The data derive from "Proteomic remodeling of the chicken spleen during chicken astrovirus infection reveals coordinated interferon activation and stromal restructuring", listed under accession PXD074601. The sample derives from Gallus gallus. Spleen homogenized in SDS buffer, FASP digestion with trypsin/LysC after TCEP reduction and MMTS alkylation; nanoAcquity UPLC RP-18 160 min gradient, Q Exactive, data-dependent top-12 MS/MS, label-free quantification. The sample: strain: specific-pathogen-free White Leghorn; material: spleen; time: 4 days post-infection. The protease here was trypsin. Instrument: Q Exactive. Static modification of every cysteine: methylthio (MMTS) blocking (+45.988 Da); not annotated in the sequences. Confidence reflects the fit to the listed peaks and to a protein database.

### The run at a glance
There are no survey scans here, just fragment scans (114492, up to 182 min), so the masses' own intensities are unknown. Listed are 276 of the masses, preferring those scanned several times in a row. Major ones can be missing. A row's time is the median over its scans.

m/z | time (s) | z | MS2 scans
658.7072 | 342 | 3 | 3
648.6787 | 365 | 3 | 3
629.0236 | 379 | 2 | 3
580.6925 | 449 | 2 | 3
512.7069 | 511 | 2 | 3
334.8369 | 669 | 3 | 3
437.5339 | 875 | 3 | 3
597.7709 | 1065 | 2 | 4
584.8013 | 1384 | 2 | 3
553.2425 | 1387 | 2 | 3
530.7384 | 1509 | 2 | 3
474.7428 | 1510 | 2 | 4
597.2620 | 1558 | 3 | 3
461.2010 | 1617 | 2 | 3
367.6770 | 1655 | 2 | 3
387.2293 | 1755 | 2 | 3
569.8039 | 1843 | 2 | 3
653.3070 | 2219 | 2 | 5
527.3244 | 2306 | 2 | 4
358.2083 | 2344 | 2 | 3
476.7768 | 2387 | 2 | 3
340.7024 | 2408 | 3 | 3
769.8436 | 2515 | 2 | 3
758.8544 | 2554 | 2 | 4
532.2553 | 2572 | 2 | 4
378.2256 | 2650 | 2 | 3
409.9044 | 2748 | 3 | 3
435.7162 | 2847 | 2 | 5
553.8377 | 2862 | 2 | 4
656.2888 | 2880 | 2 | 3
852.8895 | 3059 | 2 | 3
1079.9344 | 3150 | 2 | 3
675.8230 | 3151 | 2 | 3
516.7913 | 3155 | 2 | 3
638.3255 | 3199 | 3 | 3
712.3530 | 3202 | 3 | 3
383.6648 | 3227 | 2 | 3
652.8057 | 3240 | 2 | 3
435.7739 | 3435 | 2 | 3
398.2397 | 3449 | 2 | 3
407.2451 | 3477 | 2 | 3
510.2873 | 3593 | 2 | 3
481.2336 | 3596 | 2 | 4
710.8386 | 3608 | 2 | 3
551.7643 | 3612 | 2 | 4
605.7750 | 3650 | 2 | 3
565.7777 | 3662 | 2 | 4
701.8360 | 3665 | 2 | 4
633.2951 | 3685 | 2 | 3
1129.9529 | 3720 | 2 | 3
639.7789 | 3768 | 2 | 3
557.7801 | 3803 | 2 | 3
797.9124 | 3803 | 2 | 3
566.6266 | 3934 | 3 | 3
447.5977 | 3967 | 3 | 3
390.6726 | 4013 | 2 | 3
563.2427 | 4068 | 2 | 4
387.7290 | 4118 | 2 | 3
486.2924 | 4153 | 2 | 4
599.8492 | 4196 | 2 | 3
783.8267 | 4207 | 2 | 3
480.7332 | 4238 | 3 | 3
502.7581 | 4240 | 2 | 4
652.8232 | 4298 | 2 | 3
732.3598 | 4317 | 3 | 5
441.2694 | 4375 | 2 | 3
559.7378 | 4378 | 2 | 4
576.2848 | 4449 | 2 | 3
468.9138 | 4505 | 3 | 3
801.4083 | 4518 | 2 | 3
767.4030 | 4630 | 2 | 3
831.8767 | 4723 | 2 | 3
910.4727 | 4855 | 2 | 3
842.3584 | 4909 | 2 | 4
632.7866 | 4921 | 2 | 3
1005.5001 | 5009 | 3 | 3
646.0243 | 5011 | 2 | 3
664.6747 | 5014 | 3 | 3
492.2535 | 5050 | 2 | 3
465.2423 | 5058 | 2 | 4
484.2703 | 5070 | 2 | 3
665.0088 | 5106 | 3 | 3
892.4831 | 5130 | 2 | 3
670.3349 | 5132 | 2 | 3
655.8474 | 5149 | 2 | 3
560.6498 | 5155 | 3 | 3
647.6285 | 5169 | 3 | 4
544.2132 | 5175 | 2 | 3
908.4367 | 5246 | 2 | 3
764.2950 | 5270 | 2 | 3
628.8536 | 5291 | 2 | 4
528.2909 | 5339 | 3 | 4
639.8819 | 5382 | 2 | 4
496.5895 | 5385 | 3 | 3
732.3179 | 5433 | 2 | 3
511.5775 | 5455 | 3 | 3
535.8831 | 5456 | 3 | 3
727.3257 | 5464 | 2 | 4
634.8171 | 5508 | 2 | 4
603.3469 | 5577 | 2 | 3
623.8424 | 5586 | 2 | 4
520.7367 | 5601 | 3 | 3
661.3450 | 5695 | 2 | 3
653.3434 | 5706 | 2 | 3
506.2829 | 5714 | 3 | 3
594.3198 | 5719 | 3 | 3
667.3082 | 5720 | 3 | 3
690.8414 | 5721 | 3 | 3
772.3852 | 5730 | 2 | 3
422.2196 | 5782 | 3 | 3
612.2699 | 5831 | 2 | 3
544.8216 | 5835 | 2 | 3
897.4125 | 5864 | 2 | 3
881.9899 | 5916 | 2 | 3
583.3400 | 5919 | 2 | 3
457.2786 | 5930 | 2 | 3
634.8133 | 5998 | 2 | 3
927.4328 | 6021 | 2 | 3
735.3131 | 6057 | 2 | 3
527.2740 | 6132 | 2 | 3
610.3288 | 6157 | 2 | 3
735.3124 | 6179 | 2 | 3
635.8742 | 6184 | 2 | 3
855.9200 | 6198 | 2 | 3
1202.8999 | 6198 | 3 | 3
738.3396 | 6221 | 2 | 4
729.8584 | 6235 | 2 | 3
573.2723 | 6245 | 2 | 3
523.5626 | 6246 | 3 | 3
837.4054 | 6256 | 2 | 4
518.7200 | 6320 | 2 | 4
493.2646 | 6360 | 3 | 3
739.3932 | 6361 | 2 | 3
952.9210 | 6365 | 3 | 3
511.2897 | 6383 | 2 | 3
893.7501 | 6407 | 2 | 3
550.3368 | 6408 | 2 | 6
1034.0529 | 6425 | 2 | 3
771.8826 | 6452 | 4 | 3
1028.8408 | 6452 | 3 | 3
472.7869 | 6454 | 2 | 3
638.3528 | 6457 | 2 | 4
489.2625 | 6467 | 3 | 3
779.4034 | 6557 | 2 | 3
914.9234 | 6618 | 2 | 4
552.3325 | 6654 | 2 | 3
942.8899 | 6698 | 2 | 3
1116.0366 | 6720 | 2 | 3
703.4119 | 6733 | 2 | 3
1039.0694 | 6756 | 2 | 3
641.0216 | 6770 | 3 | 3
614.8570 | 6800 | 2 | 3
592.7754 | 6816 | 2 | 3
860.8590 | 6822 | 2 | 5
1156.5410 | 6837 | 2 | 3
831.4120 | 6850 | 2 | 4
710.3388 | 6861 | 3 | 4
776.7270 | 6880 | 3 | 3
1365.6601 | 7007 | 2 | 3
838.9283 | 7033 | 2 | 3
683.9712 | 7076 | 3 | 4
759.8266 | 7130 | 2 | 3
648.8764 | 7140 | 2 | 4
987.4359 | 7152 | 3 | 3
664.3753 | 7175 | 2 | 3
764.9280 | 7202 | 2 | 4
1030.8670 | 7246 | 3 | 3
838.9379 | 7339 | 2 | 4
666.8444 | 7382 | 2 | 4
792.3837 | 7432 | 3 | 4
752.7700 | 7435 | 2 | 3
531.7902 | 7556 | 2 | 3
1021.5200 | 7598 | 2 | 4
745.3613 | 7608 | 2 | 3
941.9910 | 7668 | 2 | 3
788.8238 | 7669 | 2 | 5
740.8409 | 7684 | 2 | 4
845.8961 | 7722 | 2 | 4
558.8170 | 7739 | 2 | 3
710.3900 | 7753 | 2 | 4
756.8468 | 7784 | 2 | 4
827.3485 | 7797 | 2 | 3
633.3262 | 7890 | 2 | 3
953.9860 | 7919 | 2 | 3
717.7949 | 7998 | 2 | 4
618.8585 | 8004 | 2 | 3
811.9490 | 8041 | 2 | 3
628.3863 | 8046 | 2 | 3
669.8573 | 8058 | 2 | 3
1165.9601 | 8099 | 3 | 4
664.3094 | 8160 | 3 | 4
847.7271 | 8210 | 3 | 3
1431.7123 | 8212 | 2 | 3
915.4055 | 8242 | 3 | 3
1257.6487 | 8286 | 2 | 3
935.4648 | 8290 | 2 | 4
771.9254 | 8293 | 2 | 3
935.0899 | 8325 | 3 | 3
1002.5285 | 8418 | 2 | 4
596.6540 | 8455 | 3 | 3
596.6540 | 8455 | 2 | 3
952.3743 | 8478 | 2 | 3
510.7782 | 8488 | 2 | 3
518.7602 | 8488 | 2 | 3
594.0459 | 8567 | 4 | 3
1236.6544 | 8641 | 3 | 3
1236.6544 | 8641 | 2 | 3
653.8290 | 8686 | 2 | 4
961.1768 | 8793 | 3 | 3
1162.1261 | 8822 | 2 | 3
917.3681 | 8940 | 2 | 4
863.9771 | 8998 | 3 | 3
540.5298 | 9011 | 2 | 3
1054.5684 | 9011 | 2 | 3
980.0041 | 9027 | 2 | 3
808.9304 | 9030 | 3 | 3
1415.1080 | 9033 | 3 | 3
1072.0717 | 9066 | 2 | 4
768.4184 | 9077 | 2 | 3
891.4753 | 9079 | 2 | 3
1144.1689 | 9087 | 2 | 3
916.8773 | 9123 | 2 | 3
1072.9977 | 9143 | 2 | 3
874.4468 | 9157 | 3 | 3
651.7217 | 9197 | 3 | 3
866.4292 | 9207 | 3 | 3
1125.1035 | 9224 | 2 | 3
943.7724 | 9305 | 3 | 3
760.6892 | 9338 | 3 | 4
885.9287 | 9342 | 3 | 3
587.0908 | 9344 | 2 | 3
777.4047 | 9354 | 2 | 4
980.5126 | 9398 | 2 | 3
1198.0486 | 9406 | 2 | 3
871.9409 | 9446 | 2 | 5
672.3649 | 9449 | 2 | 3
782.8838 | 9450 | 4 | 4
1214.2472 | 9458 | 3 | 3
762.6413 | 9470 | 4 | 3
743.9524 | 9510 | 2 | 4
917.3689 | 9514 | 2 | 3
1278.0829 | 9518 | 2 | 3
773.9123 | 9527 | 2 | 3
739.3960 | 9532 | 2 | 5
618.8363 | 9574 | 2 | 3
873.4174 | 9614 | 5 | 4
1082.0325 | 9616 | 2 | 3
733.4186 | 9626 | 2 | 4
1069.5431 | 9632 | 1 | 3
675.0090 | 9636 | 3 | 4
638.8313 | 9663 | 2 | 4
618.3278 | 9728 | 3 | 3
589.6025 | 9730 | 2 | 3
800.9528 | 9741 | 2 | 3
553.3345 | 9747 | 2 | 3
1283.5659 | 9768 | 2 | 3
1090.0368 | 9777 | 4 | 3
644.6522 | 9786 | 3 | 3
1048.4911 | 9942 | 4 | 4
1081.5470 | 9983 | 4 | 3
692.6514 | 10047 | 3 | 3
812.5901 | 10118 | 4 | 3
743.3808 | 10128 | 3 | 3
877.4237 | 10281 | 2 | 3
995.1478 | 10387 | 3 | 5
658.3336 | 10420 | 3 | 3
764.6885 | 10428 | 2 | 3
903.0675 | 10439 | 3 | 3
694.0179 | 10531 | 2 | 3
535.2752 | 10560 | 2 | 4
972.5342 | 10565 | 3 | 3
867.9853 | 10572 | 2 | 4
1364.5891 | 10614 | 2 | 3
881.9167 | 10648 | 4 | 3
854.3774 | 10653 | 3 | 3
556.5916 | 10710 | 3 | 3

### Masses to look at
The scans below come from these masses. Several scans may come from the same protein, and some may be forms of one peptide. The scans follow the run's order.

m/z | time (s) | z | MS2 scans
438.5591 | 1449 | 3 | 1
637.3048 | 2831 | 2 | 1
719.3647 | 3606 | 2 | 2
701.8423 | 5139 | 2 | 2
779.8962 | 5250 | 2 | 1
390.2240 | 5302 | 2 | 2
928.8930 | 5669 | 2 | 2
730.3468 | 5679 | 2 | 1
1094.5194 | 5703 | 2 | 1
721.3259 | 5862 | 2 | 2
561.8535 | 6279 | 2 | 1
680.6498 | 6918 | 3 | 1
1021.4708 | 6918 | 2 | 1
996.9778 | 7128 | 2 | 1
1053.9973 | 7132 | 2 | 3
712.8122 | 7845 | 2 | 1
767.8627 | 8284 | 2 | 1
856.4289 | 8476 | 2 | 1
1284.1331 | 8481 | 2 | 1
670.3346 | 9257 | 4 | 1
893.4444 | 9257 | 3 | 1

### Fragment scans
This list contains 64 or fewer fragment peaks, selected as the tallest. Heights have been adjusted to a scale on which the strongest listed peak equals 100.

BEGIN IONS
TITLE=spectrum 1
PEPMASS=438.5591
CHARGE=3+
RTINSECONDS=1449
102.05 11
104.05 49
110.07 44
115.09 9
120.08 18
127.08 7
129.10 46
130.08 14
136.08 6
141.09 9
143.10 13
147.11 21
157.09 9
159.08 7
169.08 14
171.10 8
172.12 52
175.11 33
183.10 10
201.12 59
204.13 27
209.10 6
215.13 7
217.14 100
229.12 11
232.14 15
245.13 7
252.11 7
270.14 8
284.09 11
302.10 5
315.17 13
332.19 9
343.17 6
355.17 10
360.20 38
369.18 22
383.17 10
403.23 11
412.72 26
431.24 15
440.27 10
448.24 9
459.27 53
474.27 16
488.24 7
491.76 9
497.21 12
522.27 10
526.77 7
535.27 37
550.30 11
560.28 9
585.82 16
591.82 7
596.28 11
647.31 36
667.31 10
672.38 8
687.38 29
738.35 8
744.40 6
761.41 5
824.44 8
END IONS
Peptide call: MISSAHNVAAQGK
Match confidence: secure, 99%
Matched peaks:
imm M: 104.05
imm H: 110.07
y2: 204.13
a2: 217.14
y3-17: 315.17
y3: 332.19
SSAH internal: 383.17
y4: 403.23
y8^2: 412.72
y9^2: 448.24
y5: 474.27
y10^2: 491.76
y11^2: 535.27
y12^2: 591.82
y7: 687.38
y8: 824.44

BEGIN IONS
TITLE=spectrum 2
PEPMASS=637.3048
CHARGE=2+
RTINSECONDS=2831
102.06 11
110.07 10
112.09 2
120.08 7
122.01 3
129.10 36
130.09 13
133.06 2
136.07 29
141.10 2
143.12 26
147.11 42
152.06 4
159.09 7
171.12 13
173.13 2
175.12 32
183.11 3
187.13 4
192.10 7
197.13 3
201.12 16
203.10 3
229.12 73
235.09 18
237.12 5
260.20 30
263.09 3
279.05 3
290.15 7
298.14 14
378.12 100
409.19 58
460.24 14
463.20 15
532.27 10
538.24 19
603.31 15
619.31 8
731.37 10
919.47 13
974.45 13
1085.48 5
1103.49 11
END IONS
Peptide call: GLEDQQALEDR
Match confidence: secure, 99%
Matched peaks:
imm E: 102.06
imm R-17: 112.09
a2: 143.12
y1: 175.12
y2: 290.15
y4: 532.27
y5: 603.31
y6: 731.37
y8: 974.45
y9-18: 1085.48
y9: 1103.49

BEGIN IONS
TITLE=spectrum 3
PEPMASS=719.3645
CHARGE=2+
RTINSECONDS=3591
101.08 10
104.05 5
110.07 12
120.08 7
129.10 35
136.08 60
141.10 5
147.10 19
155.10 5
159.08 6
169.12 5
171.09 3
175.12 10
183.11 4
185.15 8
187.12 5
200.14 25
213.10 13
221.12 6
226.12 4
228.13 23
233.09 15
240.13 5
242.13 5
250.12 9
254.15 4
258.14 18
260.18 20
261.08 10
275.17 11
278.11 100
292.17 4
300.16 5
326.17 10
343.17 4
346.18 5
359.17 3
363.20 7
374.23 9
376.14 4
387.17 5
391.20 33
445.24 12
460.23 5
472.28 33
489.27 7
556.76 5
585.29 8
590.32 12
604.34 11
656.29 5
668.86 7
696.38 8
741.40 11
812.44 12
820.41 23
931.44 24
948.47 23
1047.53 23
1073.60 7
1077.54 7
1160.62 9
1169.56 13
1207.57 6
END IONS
Peptide call: YNLVQTETDVQK
Match confidence: secure, 99%
Matched peaks:
imm Y: 136.08
NL internal: 228.13
a2: 250.12
y2-17: 258.14
y2: 275.17
b2: 278.11
a3: 363.20
b3: 391.20
y4: 489.27
y5: 590.32
y7: 820.41
y8: 948.47
y9: 1047.53
y10: 1160.62

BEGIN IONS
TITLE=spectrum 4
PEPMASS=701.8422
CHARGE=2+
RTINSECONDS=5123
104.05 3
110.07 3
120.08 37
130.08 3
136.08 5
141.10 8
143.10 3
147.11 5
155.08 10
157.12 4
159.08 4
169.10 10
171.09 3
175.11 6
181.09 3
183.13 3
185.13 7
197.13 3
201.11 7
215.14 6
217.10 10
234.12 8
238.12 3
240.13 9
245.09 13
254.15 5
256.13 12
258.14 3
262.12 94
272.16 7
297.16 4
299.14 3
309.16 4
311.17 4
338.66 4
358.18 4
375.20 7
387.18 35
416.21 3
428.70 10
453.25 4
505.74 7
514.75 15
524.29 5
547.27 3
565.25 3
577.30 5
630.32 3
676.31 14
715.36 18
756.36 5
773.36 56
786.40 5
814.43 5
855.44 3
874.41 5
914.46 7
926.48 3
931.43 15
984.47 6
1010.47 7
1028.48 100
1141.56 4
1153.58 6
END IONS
Peptide call: FNLPGTPPESMGR
Match confidence: secure, 99%
Matched peaks:
imm M: 104.05
imm F: 120.08
PG internal: 155.08
a2: 234.12
PGT-18 internal: 238.12
b2-17: 245.09
PGT internal: 256.13
b2: 262.12
y6^2: 338.66
b3: 375.20
y7^2: 387.18
y8-18^2: 428.70
y10-18^2: 505.74
y10^2: 514.75
b6: 630.32
y6: 676.31
y7: 773.36
y8: 874.41
y9: 931.43
y10-18: 1010.47
y10: 1028.48
y11: 1141.56

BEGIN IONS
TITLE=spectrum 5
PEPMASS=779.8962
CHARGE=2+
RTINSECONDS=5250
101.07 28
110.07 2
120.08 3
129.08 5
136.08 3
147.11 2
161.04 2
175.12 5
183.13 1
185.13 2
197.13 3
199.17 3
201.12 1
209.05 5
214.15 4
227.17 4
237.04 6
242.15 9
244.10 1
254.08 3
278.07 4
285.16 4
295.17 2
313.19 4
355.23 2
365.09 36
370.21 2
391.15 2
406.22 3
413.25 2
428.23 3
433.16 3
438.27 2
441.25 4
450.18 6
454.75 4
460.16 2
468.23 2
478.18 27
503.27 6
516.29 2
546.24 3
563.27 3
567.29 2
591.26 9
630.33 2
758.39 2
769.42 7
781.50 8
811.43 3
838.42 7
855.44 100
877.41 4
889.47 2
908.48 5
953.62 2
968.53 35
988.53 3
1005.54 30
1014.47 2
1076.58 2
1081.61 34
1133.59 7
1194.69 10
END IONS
Peptide call: SCQIIIPQNQVNR
Match confidence: secure, 99%
Matched peaks:
imm Q: 101.07
y1: 175.12
QI-28 internal: 214.15
QI internal: 242.15
QII internal: 355.23
b3: 365.09
CQI internal: 391.15
y7^2: 428.23
a4: 450.18
b4-18: 460.16
b4: 478.18
y4: 516.29
a5: 563.27
PQNQV internal: 567.29
b5: 591.26
y5: 630.33
y6: 758.39
y7-17: 838.42
y7: 855.44
y8: 968.53
y9: 1081.61
y10: 1194.69

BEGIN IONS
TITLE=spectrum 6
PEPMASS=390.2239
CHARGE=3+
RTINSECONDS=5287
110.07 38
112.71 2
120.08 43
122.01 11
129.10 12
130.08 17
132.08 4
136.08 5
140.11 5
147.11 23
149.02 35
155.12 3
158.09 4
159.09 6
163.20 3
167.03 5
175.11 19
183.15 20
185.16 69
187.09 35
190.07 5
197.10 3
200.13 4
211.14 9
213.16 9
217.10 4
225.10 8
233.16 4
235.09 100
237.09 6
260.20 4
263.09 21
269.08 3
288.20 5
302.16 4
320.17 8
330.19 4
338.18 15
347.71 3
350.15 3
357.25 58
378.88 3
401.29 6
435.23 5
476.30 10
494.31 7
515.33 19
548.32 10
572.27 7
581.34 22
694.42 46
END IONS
Peptide call: VICILSHPIK
Match confidence: secure, 99%
Matched peaks:
imm H: 110.07
y1-18: 129.10
y1: 147.11
a2: 185.16
b2: 213.16
y2: 260.20
LSH-18 internal: 320.17
LSH internal: 338.18
y6^2: 347.71
y3: 357.25
LSHP internal: 435.23
y4-18: 476.30
y4: 494.31
y5: 581.34
y6: 694.42

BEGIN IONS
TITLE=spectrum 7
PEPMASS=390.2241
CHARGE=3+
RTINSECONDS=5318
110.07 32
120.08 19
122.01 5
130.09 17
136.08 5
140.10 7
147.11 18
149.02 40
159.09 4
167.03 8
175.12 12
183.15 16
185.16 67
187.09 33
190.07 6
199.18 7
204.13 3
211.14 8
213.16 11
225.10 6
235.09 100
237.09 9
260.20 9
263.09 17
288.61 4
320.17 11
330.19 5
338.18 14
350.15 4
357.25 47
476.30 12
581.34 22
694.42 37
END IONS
The same precursor as scan 6. The peaks in common include that scan's b2, y1, y2, y3, y5 and y6.
Peptide call: VICILSHPIK
Match confidence: secure, 99%
Matched peaks:
imm H: 110.07
y1-17: 130.09
y1: 147.11
a2: 185.16
PI internal: 211.14
b2: 213.16
SH internal: 225.10
IC-28 internal: 235.09
y2: 260.20
IC internal: 263.09
LSH-18 internal: 320.17
LSH internal: 338.18
y3: 357.25
y4-18: 476.30
y5: 581.34
y6: 694.42

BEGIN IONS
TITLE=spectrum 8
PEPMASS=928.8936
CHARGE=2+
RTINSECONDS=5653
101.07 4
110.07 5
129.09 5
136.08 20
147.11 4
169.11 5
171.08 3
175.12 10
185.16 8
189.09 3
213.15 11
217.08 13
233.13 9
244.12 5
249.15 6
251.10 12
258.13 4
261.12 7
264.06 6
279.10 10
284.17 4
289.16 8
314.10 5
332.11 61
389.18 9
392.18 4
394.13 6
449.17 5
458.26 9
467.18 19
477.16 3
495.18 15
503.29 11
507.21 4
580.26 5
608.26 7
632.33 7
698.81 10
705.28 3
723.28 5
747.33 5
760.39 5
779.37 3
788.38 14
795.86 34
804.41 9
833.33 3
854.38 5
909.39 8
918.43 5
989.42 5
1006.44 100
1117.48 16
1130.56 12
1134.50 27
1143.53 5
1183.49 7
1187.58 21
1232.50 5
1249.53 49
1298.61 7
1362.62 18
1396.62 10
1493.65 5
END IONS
Peptide call: TDDYLDQPCQETINR
Match confidence: secure, 99%
Matched peaks:
imm Q: 101.07
imm Y: 136.08
y1: 175.12
a2: 189.09
b2: 217.08
DY-28 internal: 251.10
DY internal: 279.10
y2: 289.16
b3-18: 314.10
b3: 332.11
DYL internal: 392.18
a4: 467.18
b4-18: 477.16
b4: 495.18
DDYL internal: 507.21
a5: 580.26
b5: 608.26
b6-18: 705.28
b6: 723.28
y6: 760.39
b7-18: 833.33
y7: 909.39
y8-17: 989.42
y8: 1006.44
y9-17: 1117.48
y9: 1134.50
y10-17: 1232.50
y10: 1249.53
y11: 1362.62

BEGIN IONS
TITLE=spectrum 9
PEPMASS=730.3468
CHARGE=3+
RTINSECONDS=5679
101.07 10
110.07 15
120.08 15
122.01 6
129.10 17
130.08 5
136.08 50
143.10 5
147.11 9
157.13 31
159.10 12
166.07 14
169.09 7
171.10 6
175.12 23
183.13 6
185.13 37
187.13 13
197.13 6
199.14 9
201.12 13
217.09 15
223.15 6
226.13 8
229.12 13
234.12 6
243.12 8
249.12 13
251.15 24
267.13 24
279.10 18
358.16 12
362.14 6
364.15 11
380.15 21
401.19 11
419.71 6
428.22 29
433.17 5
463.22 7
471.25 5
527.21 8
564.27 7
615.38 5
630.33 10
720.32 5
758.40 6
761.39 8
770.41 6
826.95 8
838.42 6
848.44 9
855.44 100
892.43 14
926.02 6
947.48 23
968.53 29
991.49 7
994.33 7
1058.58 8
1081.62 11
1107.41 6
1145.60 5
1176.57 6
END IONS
Peptide call: NTNDANSCQIIIPQNQVNR via the M+1 peak
Match confidence: probable, 90%
Matched peaks:
imm Q: 101.07
y1: 175.12
y7-17^2: 419.71
y7^2: 428.22
y5: 630.33
y6: 758.40
y7-17: 838.42
y7: 855.44
y8: 968.53
b9: 994.33
y9: 1081.62
b10: 1107.41

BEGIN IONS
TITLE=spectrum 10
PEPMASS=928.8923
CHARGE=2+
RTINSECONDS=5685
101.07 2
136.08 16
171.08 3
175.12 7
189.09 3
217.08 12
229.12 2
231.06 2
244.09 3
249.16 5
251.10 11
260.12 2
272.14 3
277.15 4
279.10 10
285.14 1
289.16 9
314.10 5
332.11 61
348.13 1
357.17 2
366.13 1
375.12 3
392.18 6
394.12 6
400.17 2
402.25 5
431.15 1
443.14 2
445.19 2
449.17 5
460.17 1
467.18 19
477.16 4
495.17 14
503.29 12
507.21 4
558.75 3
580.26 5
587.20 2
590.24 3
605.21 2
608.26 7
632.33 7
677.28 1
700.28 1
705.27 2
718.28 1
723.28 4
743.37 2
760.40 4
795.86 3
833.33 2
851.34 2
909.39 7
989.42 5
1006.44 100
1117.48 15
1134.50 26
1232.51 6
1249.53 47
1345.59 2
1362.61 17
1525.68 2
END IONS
The same precursor as scan 8. Recurring here: that scan's y1, y2, y6, y7, y8, y9, y10 and y11.
Peptide call: TDDYLDQPCQETINR
Match confidence: secure, 99%
Matched peaks:
imm Q: 101.07
imm Y: 136.08
y1: 175.12
a2: 189.09
b2: 217.08
LD internal: 229.12
DD internal: 231.06
DQ internal: 244.09
DY-28 internal: 251.10
y2-17: 272.14
DY internal: 279.10
y2: 289.16
b3-18: 314.10
b3: 332.11
LDQ internal: 357.17
QPC internal: 375.12
DDY internal: 394.12
y3: 402.25
a4: 467.18
b4-18: 477.16
b4: 495.17
y4: 503.29
DDYL internal: 507.21
y9-18^2: 558.75
a5: 580.26
b5-18: 590.24
PCQET internal: 605.21
b5: 608.26
y5: 632.33
b6-18: 705.27
PCQETI internal: 718.28
b6: 723.28
y6-17: 743.37
y6: 760.40
b7-18: 833.33
b7: 851.34
y7: 909.39
y8-17: 989.42
y8: 1006.44
y9-17: 1117.48
y9: 1134.50
y10-17: 1232.51
y10: 1249.53
y11-17: 1345.59
y11: 1362.61
y12: 1525.68

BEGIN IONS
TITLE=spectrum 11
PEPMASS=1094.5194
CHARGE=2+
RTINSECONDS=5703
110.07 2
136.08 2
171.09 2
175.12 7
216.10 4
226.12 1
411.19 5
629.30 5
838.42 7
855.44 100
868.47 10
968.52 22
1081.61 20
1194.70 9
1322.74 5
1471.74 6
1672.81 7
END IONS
Compared with scan 5, the neutral mass is about 629.25 Da heavier. Recurring here: that scan's y1, y7, y8, y9 and y10.
Peptide call: NTNDANSCQIIIPQNQVNR
Match confidence: secure, 99%
Matched peaks:
y1: 175.12
b2: 216.10
PQ internal: 226.12
y7-17: 838.42
y7: 855.44
y8: 968.52
y9: 1081.61
y10: 1194.70
y11: 1322.74
y12: 1471.74
y14: 1672.81

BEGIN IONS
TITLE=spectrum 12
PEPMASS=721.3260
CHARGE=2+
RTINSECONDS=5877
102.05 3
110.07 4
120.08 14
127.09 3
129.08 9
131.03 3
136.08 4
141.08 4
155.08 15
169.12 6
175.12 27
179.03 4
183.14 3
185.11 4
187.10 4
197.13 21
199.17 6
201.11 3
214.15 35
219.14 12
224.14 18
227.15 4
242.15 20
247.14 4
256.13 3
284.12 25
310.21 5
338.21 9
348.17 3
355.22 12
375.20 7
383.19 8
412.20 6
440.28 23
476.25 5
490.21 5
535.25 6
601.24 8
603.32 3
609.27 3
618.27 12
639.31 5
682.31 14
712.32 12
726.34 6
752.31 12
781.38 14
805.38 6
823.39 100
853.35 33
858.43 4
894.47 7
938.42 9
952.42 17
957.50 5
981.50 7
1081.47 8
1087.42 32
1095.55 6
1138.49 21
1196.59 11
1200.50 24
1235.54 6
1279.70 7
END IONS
Peptide call: QLICDPSYVSDR
Match confidence: secure, 99%
Matched peaks:
imm Y: 136.08
y1: 175.12
a2: 214.15
b2-18: 224.14
b2: 242.15
b3-17: 338.21
y7^2: 412.20
y4: 476.25
b5-18: 601.24
y5: 639.31
precursor-18^2: 712.32
y6: 726.34
y7-18: 805.38
y7: 823.39
y8: 938.42
y9: 1087.42
y10: 1200.50

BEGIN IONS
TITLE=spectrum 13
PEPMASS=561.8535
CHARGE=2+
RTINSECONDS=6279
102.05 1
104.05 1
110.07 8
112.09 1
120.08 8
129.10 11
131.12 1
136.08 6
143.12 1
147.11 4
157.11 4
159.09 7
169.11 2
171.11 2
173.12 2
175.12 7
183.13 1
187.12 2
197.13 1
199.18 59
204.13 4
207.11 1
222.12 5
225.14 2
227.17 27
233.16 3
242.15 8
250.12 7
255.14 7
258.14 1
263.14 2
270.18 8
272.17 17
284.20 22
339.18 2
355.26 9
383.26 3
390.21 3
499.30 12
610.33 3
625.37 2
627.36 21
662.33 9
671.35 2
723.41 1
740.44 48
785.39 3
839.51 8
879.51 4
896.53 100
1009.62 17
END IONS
Peptide call: ILGVLQNIPR
Match confidence: secure, 99%
Matched peaks:
imm R-17: 112.09
LG-28 internal: 143.12
y1-18: 157.11
LG internal: 171.11
y1: 175.12
a2: 199.18
b2: 227.17
y2-17: 255.14
LGV internal: 270.18
y2: 272.17
b3: 284.20
b4: 383.26
y4: 499.30
y5-17: 610.33
y5: 627.36
y6-17: 723.41
y6: 740.44
y7: 839.51
y8-17: 879.51
y8: 896.53
y9: 1009.62

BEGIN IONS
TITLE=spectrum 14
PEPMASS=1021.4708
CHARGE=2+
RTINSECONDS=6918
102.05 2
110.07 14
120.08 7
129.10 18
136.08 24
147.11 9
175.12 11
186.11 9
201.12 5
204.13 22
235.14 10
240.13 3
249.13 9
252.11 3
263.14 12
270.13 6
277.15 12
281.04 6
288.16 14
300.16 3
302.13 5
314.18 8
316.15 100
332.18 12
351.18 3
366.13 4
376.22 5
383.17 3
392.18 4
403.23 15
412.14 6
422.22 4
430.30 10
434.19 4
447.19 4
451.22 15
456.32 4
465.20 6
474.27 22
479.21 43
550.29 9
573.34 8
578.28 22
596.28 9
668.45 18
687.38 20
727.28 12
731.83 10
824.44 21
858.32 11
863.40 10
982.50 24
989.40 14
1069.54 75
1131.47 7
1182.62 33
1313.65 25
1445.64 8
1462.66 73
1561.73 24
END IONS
Peptide call: SDIYVCMISSAHNVAAQGK via the M+2 peak
Match confidence: secure, 99%
Matched peaks:
imm H: 110.07
y1-18: 129.10
imm Y: 136.08
y1: 147.11
IS internal: 201.12
YV-28 internal: 235.14
HN internal: 252.11
YV internal: 263.14
IY internal: 277.15
CM internal: 281.04
a3: 288.16
b3: 316.15
HNV internal: 351.18
IYV internal: 376.22
SSAH internal: 383.17
DIY internal: 392.18
y4: 403.23
YVC internal: 412.14
AHNV internal: 422.22
a4: 451.22
y5: 474.27
b4: 479.21
a5: 550.29
y6: 573.34
b5: 578.28
y7: 687.38
b6: 727.28
y14^2: 731.83
y8: 824.44
b7: 858.32
y10: 982.50
y11: 1069.54
y12: 1182.62
y13: 1313.65
y14-17: 1445.64
y14: 1462.66
y15: 1561.73

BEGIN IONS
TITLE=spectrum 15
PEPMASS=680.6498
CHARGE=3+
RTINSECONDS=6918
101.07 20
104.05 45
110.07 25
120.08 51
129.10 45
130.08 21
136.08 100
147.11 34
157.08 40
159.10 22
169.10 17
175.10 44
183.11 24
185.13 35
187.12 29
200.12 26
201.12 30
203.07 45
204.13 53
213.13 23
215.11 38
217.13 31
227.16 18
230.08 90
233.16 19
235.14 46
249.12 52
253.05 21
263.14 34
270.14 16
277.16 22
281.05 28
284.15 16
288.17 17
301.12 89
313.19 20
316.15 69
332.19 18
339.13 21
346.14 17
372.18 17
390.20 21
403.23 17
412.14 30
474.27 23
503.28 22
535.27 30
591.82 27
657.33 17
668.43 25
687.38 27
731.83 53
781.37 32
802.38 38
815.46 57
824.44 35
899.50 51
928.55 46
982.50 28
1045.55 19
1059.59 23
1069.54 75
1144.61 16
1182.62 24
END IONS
Against scan 1, the neutral mass is about 726.27 Da heavier. The peaks in common include that scan's y2, y3, y4, y5, y7, y8, y11^2 and y12^2.
Peptide call: SDIYVCMISSAHNVAAQGK
Match confidence: secure, 99%
Matched peaks:
imm Q: 101.07
imm M: 104.05
imm H: 110.07
y1-17: 130.08
imm Y: 136.08
y1: 147.11
b2: 203.07
y2: 204.13
b3: 316.15
y3: 332.19
y4: 403.23
YVC internal: 412.14
y5: 474.27
y11^2: 535.27
y12^2: 591.82
y13^2: 657.33
y7: 687.38
y14^2: 731.83
y15^2: 781.37
y8: 824.44
y10: 982.50
y11: 1069.54
y12: 1182.62
Further peaks fit a co-eluting peptide: DNAMLAQLIQDK, 2+, precursor 680.35. Ions: b2 230.08, b3 301.12, y3 390.20, y4 503.28, y7 815.46, y8 928.55, y9 1059.59

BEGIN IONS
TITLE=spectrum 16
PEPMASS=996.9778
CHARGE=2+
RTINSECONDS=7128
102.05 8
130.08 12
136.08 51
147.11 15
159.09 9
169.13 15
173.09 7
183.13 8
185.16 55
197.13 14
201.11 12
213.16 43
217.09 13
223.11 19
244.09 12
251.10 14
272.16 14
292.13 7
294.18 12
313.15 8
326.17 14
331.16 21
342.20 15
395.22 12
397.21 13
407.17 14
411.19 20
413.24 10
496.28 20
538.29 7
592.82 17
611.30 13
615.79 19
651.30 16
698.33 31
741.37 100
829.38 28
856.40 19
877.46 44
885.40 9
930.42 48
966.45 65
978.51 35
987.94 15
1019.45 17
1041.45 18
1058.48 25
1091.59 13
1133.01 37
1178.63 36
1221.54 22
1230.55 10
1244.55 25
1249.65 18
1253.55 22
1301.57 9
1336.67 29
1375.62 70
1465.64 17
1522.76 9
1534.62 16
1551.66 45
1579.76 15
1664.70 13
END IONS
Peptide call: SYYGGESASITPLEDLYK
Match confidence: secure, 99%
Matched peaks:
imm E: 102.05
imm Y: 136.08
y1: 147.11
a2: 223.11
b2: 251.10
y4: 538.29
y7: 877.46
y8: 978.51
y9: 1091.59
y10: 1178.63
y11: 1249.65
y14: 1522.76
y15: 1579.76

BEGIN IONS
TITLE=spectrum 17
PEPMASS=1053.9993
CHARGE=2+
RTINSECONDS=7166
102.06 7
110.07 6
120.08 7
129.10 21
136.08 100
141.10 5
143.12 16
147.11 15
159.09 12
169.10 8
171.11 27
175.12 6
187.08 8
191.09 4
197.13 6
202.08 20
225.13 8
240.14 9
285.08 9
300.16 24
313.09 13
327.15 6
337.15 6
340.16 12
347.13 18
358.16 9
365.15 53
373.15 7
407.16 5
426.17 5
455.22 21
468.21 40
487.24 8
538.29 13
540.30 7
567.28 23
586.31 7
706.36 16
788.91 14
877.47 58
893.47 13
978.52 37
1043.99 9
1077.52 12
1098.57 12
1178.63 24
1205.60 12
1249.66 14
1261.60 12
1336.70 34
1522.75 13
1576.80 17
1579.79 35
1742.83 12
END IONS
Against scan 16, the neutral mass is about 114.04 Da heavier. Recurring here: scan 16's y1, y4, y7, y8, y10, y11 and y14. Shifted by that mass: scan 16's b2 to 365.15 (b3 here).
Peptide call: NSYYGGESASITPLEDLYK
Match confidence: secure, 99%
Matched peaks:
imm E: 102.06
y1-18: 129.10
imm Y: 136.08
y1: 147.11
b2: 202.08
a3: 337.15
b3-18: 347.13
LED internal: 358.16
b3: 365.15
YGGE internal: 407.16
PLED internal: 455.22
y4: 538.29
y7: 877.47
y8: 978.52
y10: 1178.63
y11: 1249.66
y12: 1336.70
y14: 1522.75
y15: 1579.79
y16: 1742.83

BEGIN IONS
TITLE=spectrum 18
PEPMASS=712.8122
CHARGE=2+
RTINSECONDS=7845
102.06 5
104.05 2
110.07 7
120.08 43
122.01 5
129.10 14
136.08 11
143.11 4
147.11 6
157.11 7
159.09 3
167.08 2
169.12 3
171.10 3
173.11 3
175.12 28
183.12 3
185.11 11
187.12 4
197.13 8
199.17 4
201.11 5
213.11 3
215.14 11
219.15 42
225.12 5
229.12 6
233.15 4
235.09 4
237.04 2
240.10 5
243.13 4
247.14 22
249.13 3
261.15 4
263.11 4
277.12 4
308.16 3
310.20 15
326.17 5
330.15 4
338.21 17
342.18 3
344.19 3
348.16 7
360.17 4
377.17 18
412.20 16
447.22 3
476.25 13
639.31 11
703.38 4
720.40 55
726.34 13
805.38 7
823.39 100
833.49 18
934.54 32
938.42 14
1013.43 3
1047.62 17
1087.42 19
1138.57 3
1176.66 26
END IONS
Against scan 12, this peptide measures about 17.03 Da lighter. Shared peaks include scan 12's y1, y4, y5, y6, y7, y7^2, y8 and y9. Shifted by that mass: that scan's b2 to 225.12.
Peptide call: [-17.0265]-QLICDPSYVSDR
Match confidence: secure, 99%
Matched peaks:
imm Y: 136.08
y1: 175.12
a2: 197.13
b2: 225.12
b3: 338.21
y7^2: 412.20
PSYV internal: 447.22
y4: 476.25
y5: 639.31
y6: 726.34
y7-18: 805.38
y7: 823.39
y8: 938.42
y9: 1087.42

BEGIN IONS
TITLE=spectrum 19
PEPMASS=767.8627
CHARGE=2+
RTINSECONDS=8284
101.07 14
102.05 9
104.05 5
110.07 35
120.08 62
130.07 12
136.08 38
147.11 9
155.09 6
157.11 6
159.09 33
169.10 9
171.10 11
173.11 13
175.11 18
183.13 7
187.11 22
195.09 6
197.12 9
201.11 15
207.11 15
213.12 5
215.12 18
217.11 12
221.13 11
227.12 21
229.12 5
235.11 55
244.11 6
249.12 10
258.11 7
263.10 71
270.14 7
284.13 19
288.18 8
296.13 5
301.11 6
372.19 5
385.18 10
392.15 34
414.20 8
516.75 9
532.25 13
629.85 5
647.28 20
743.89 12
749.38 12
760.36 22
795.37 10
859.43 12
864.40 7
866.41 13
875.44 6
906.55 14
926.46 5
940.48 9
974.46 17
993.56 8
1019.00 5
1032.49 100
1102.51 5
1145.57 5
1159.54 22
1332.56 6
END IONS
Peptide call: FDLGQDVIDFTGHA
Match confidence: secure, 99%
Matched peaks:
imm Q: 101.07
imm H: 110.07
imm F: 120.08
y2: 227.12
a2: 235.11
b2: 263.10
y3: 284.13
GQD internal: 301.11
y4: 385.18
DLGQ internal: 414.20
y5: 532.25
y6: 647.28
y7: 760.36
y8: 859.43
y9: 974.46
y10: 1102.51
y11: 1159.54

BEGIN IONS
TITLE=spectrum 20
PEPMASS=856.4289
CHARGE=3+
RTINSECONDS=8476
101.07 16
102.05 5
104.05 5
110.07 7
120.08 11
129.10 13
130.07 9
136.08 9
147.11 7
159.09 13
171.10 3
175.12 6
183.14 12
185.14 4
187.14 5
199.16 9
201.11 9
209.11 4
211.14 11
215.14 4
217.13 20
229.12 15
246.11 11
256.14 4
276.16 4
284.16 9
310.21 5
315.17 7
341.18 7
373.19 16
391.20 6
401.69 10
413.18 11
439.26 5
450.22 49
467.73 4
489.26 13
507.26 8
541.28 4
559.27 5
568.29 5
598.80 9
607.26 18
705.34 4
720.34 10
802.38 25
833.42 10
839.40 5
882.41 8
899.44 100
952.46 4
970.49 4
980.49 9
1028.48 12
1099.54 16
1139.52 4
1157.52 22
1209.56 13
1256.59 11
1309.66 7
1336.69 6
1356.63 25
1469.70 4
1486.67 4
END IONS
Peptide call: MLQWKPWEPLVEEPPTDQWR via the M+2 peak
Match confidence: secure, 99%
Matched peaks:
imm Q: 101.07
imm M: 104.05
imm W: 159.09
y1: 175.12
PL internal: 211.14
a2: 217.13
PLV internal: 310.21
b3: 373.19
y6^2: 401.69
PWE internal: 413.18
EPLV internal: 439.26
y7^2: 450.22
y3: 489.26
KPWE internal: 541.28
b4: 559.27
b9^2: 598.80
y5: 705.34
y6: 802.38
y7-17: 882.41
y7: 899.44
b7: 970.49
y8: 1028.48
b8: 1099.54
y9-18: 1139.52
y9: 1157.52
y10: 1256.59

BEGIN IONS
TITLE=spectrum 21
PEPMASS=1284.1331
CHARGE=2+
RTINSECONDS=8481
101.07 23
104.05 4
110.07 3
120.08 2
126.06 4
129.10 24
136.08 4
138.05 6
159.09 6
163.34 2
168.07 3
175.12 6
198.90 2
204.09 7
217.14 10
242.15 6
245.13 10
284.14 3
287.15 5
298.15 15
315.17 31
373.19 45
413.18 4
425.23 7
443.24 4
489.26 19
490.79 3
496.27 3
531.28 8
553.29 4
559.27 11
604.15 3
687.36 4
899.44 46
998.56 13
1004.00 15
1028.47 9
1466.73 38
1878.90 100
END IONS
Peptide call: MLQWKPWEPLVEEPPTDQWR via the M+2 peak
Match confidence: probable, 90%
Matched peaks:
imm Q: 101.07
imm M: 104.05
imm W: 159.09
y1: 175.12
a2: 217.14
LQ internal: 242.15
b2: 245.13
PW internal: 284.14
b3: 373.19
PWE internal: 413.18
QWK internal: 443.24
y3: 489.26
a4: 531.28
b4: 559.27
b5: 687.36
y7: 899.44
y16^2: 1004.00
y8: 1028.47
y12: 1466.73
y15: 1878.90

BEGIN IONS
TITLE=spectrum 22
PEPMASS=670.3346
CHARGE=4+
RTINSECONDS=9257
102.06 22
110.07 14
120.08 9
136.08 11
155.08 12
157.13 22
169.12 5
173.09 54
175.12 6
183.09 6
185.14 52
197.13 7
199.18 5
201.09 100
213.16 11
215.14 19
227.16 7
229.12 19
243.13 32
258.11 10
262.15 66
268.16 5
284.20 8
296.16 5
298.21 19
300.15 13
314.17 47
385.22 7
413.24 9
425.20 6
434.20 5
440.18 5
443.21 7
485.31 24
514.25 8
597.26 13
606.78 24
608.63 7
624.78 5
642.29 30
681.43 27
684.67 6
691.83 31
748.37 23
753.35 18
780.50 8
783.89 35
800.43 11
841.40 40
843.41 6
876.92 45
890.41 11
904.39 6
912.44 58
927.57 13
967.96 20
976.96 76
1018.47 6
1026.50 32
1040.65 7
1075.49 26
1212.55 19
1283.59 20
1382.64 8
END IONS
Peptide call: AELEALVEAADALVAHGQHGVYGDSR
Match confidence: secure, 99%
Matched peaks:
imm E: 102.06
imm H: 110.07
imm Y: 136.08
a2: 173.09
y1: 175.12
LV internal: 213.16
EL-28 internal: 215.14
VE internal: 229.12
EL internal: 243.13
AAD internal: 258.11
y2: 262.15
ALV internal: 284.20
b3-18: 296.16
VEA internal: 300.15
b3: 314.17
EALV internal: 413.24
b4-18: 425.20
y4: 434.20
b4: 443.21
b5: 514.25
y5: 597.26
y11^2: 606.78
y18^3: 608.63
y12^2: 642.29
y20^3: 684.67
y13^2: 691.83
y14^2: 748.37
y7: 753.35
y15^2: 783.89
y16^2: 841.40
y17^2: 876.92
y8: 890.41
y18^2: 912.44
y19-18^2: 967.96
y19^2: 976.96
y9: 1018.47
y20^2: 1026.50
y10: 1075.49
y11: 1212.55
y12: 1283.59

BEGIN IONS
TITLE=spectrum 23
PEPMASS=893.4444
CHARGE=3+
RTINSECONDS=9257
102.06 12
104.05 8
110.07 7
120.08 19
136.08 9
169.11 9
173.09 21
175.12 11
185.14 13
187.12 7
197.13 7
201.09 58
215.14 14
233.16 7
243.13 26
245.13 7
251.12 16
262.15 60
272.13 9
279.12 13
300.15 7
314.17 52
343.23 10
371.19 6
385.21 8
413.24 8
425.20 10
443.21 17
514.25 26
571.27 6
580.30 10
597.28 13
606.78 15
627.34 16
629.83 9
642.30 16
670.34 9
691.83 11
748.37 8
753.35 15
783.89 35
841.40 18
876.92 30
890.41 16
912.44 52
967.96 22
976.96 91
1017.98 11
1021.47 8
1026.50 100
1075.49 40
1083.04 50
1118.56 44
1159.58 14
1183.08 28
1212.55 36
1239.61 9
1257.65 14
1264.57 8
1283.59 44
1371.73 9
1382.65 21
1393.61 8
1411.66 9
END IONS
Same neutral mass as scan 22, at another charge and at about the same time. Shared peaks include that scan's y13^2, y14^2, y15^2, y16^2, y17^2, y18^2, y19^2 and y20^2.
Peptide call: AELEALVEAADALVAHGQHGVYGDSR
Match confidence: secure, 99%
Matched peaks:
imm E: 102.06
imm H: 110.07
imm Y: 136.08
a2: 173.09
y1: 175.12
b2: 201.09
EL-28 internal: 215.14
EL internal: 243.13
y2: 262.15
VEA internal: 300.15
b3: 314.17
VEAA internal: 371.19
EALV internal: 413.24
b4-18: 425.20
b4: 443.21
b5: 514.25
y11^2: 606.78
b6: 627.34
y12^2: 642.30
y13^2: 691.83
y14^2: 748.37
y7: 753.35
y15^2: 783.89
y16^2: 841.40
y17^2: 876.92
y8: 890.41
y18^2: 912.44
y19-18^2: 967.96
y19^2: 976.96
y20-17^2: 1017.98
y20^2: 1026.50
y10: 1075.49
y21^2: 1083.04
y22^2: 1118.56
y23^2: 1183.08
y11: 1212.55
y12: 1283.59
y13: 1382.65

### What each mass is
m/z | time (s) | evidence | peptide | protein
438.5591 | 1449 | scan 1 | MISSAHNVAAQGK | GDI1
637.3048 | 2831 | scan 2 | GLEDQQALEDR | GYF domain-containing protein (A0A8V0XAG1)
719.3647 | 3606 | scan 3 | YNLVQTETDVQK | NDUFA5
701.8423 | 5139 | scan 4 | FNLPGTPPESMGR | GDI1
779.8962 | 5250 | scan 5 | SCQIIIPQNQVNR | GDI1
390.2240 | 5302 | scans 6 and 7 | VICILSHPIK | GDI1
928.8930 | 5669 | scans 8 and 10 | TDDYLDQPCQETINR | GDI1
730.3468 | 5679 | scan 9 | NTNDANSCQIIIPQNQVNR via the M+1 peak | GDI1
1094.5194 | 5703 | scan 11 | NTNDANSCQIIIPQNQVNR | GDI1
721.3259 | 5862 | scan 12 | QLICDPSYVSDR | GDI1
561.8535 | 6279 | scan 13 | ILGVLQNIPR | NDUFA5
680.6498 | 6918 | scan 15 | SDIYVCMISSAHNVAAQGK | a variant or close relative of GDI1
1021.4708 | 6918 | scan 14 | SDIYVCMISSAHNVAAQGK via the M+2 peak | a variant or close relative of GDI1
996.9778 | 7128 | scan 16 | SYYGGESASITPLEDLYK | GDI1
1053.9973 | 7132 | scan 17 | NSYYGGESASITPLEDLYK | GDI1
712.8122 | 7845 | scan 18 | [-17.0265]-QLICDPSYVSDR | GDI1
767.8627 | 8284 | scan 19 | FDLGQDVIDFTGHA | GDI1
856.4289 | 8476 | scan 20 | MLQWKPWEPLVEEPPTDQWR via the M+2 peak | NDUFA5
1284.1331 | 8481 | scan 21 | MLQWKPWEPLVEEPPTDQWR via the M+2 peak | NDUFA5
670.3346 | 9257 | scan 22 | AELEALVEAADALVAHGQHGVYGDSR | GYF domain-containing protein (A0A8V0XAG1)
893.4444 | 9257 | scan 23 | AELEALVEAADALVAHGQHGVYGDSR | GYF domain-containing protein (A0A8V0XAG1)

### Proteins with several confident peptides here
- Scans 1, 4, 5, 6, 7, 8, 9, 10, 11, 12, 14, 15, 16, 17, 18 and 19: 11 peptides of Rab GDP dissociation inhibitor (GDI1, A0A8V0XWE1) or of its close relatives.
- Scans 2, 22 and 23: 2 peptides of GYF domain-containing protein (A0A8V0XAG1). These scans cover residues 208-233 and 304-314 of its 420 residues.
- Scans 3, 13, 20 and 21: 3 peptides of NADH dehydrogenase [ubiquinone] 1 alpha subcomplex subunit 5 (NDUFA5, A0A8V0XCD2). These scans cover residues 61-70, 86-97 and 124-143 of its 146 residues.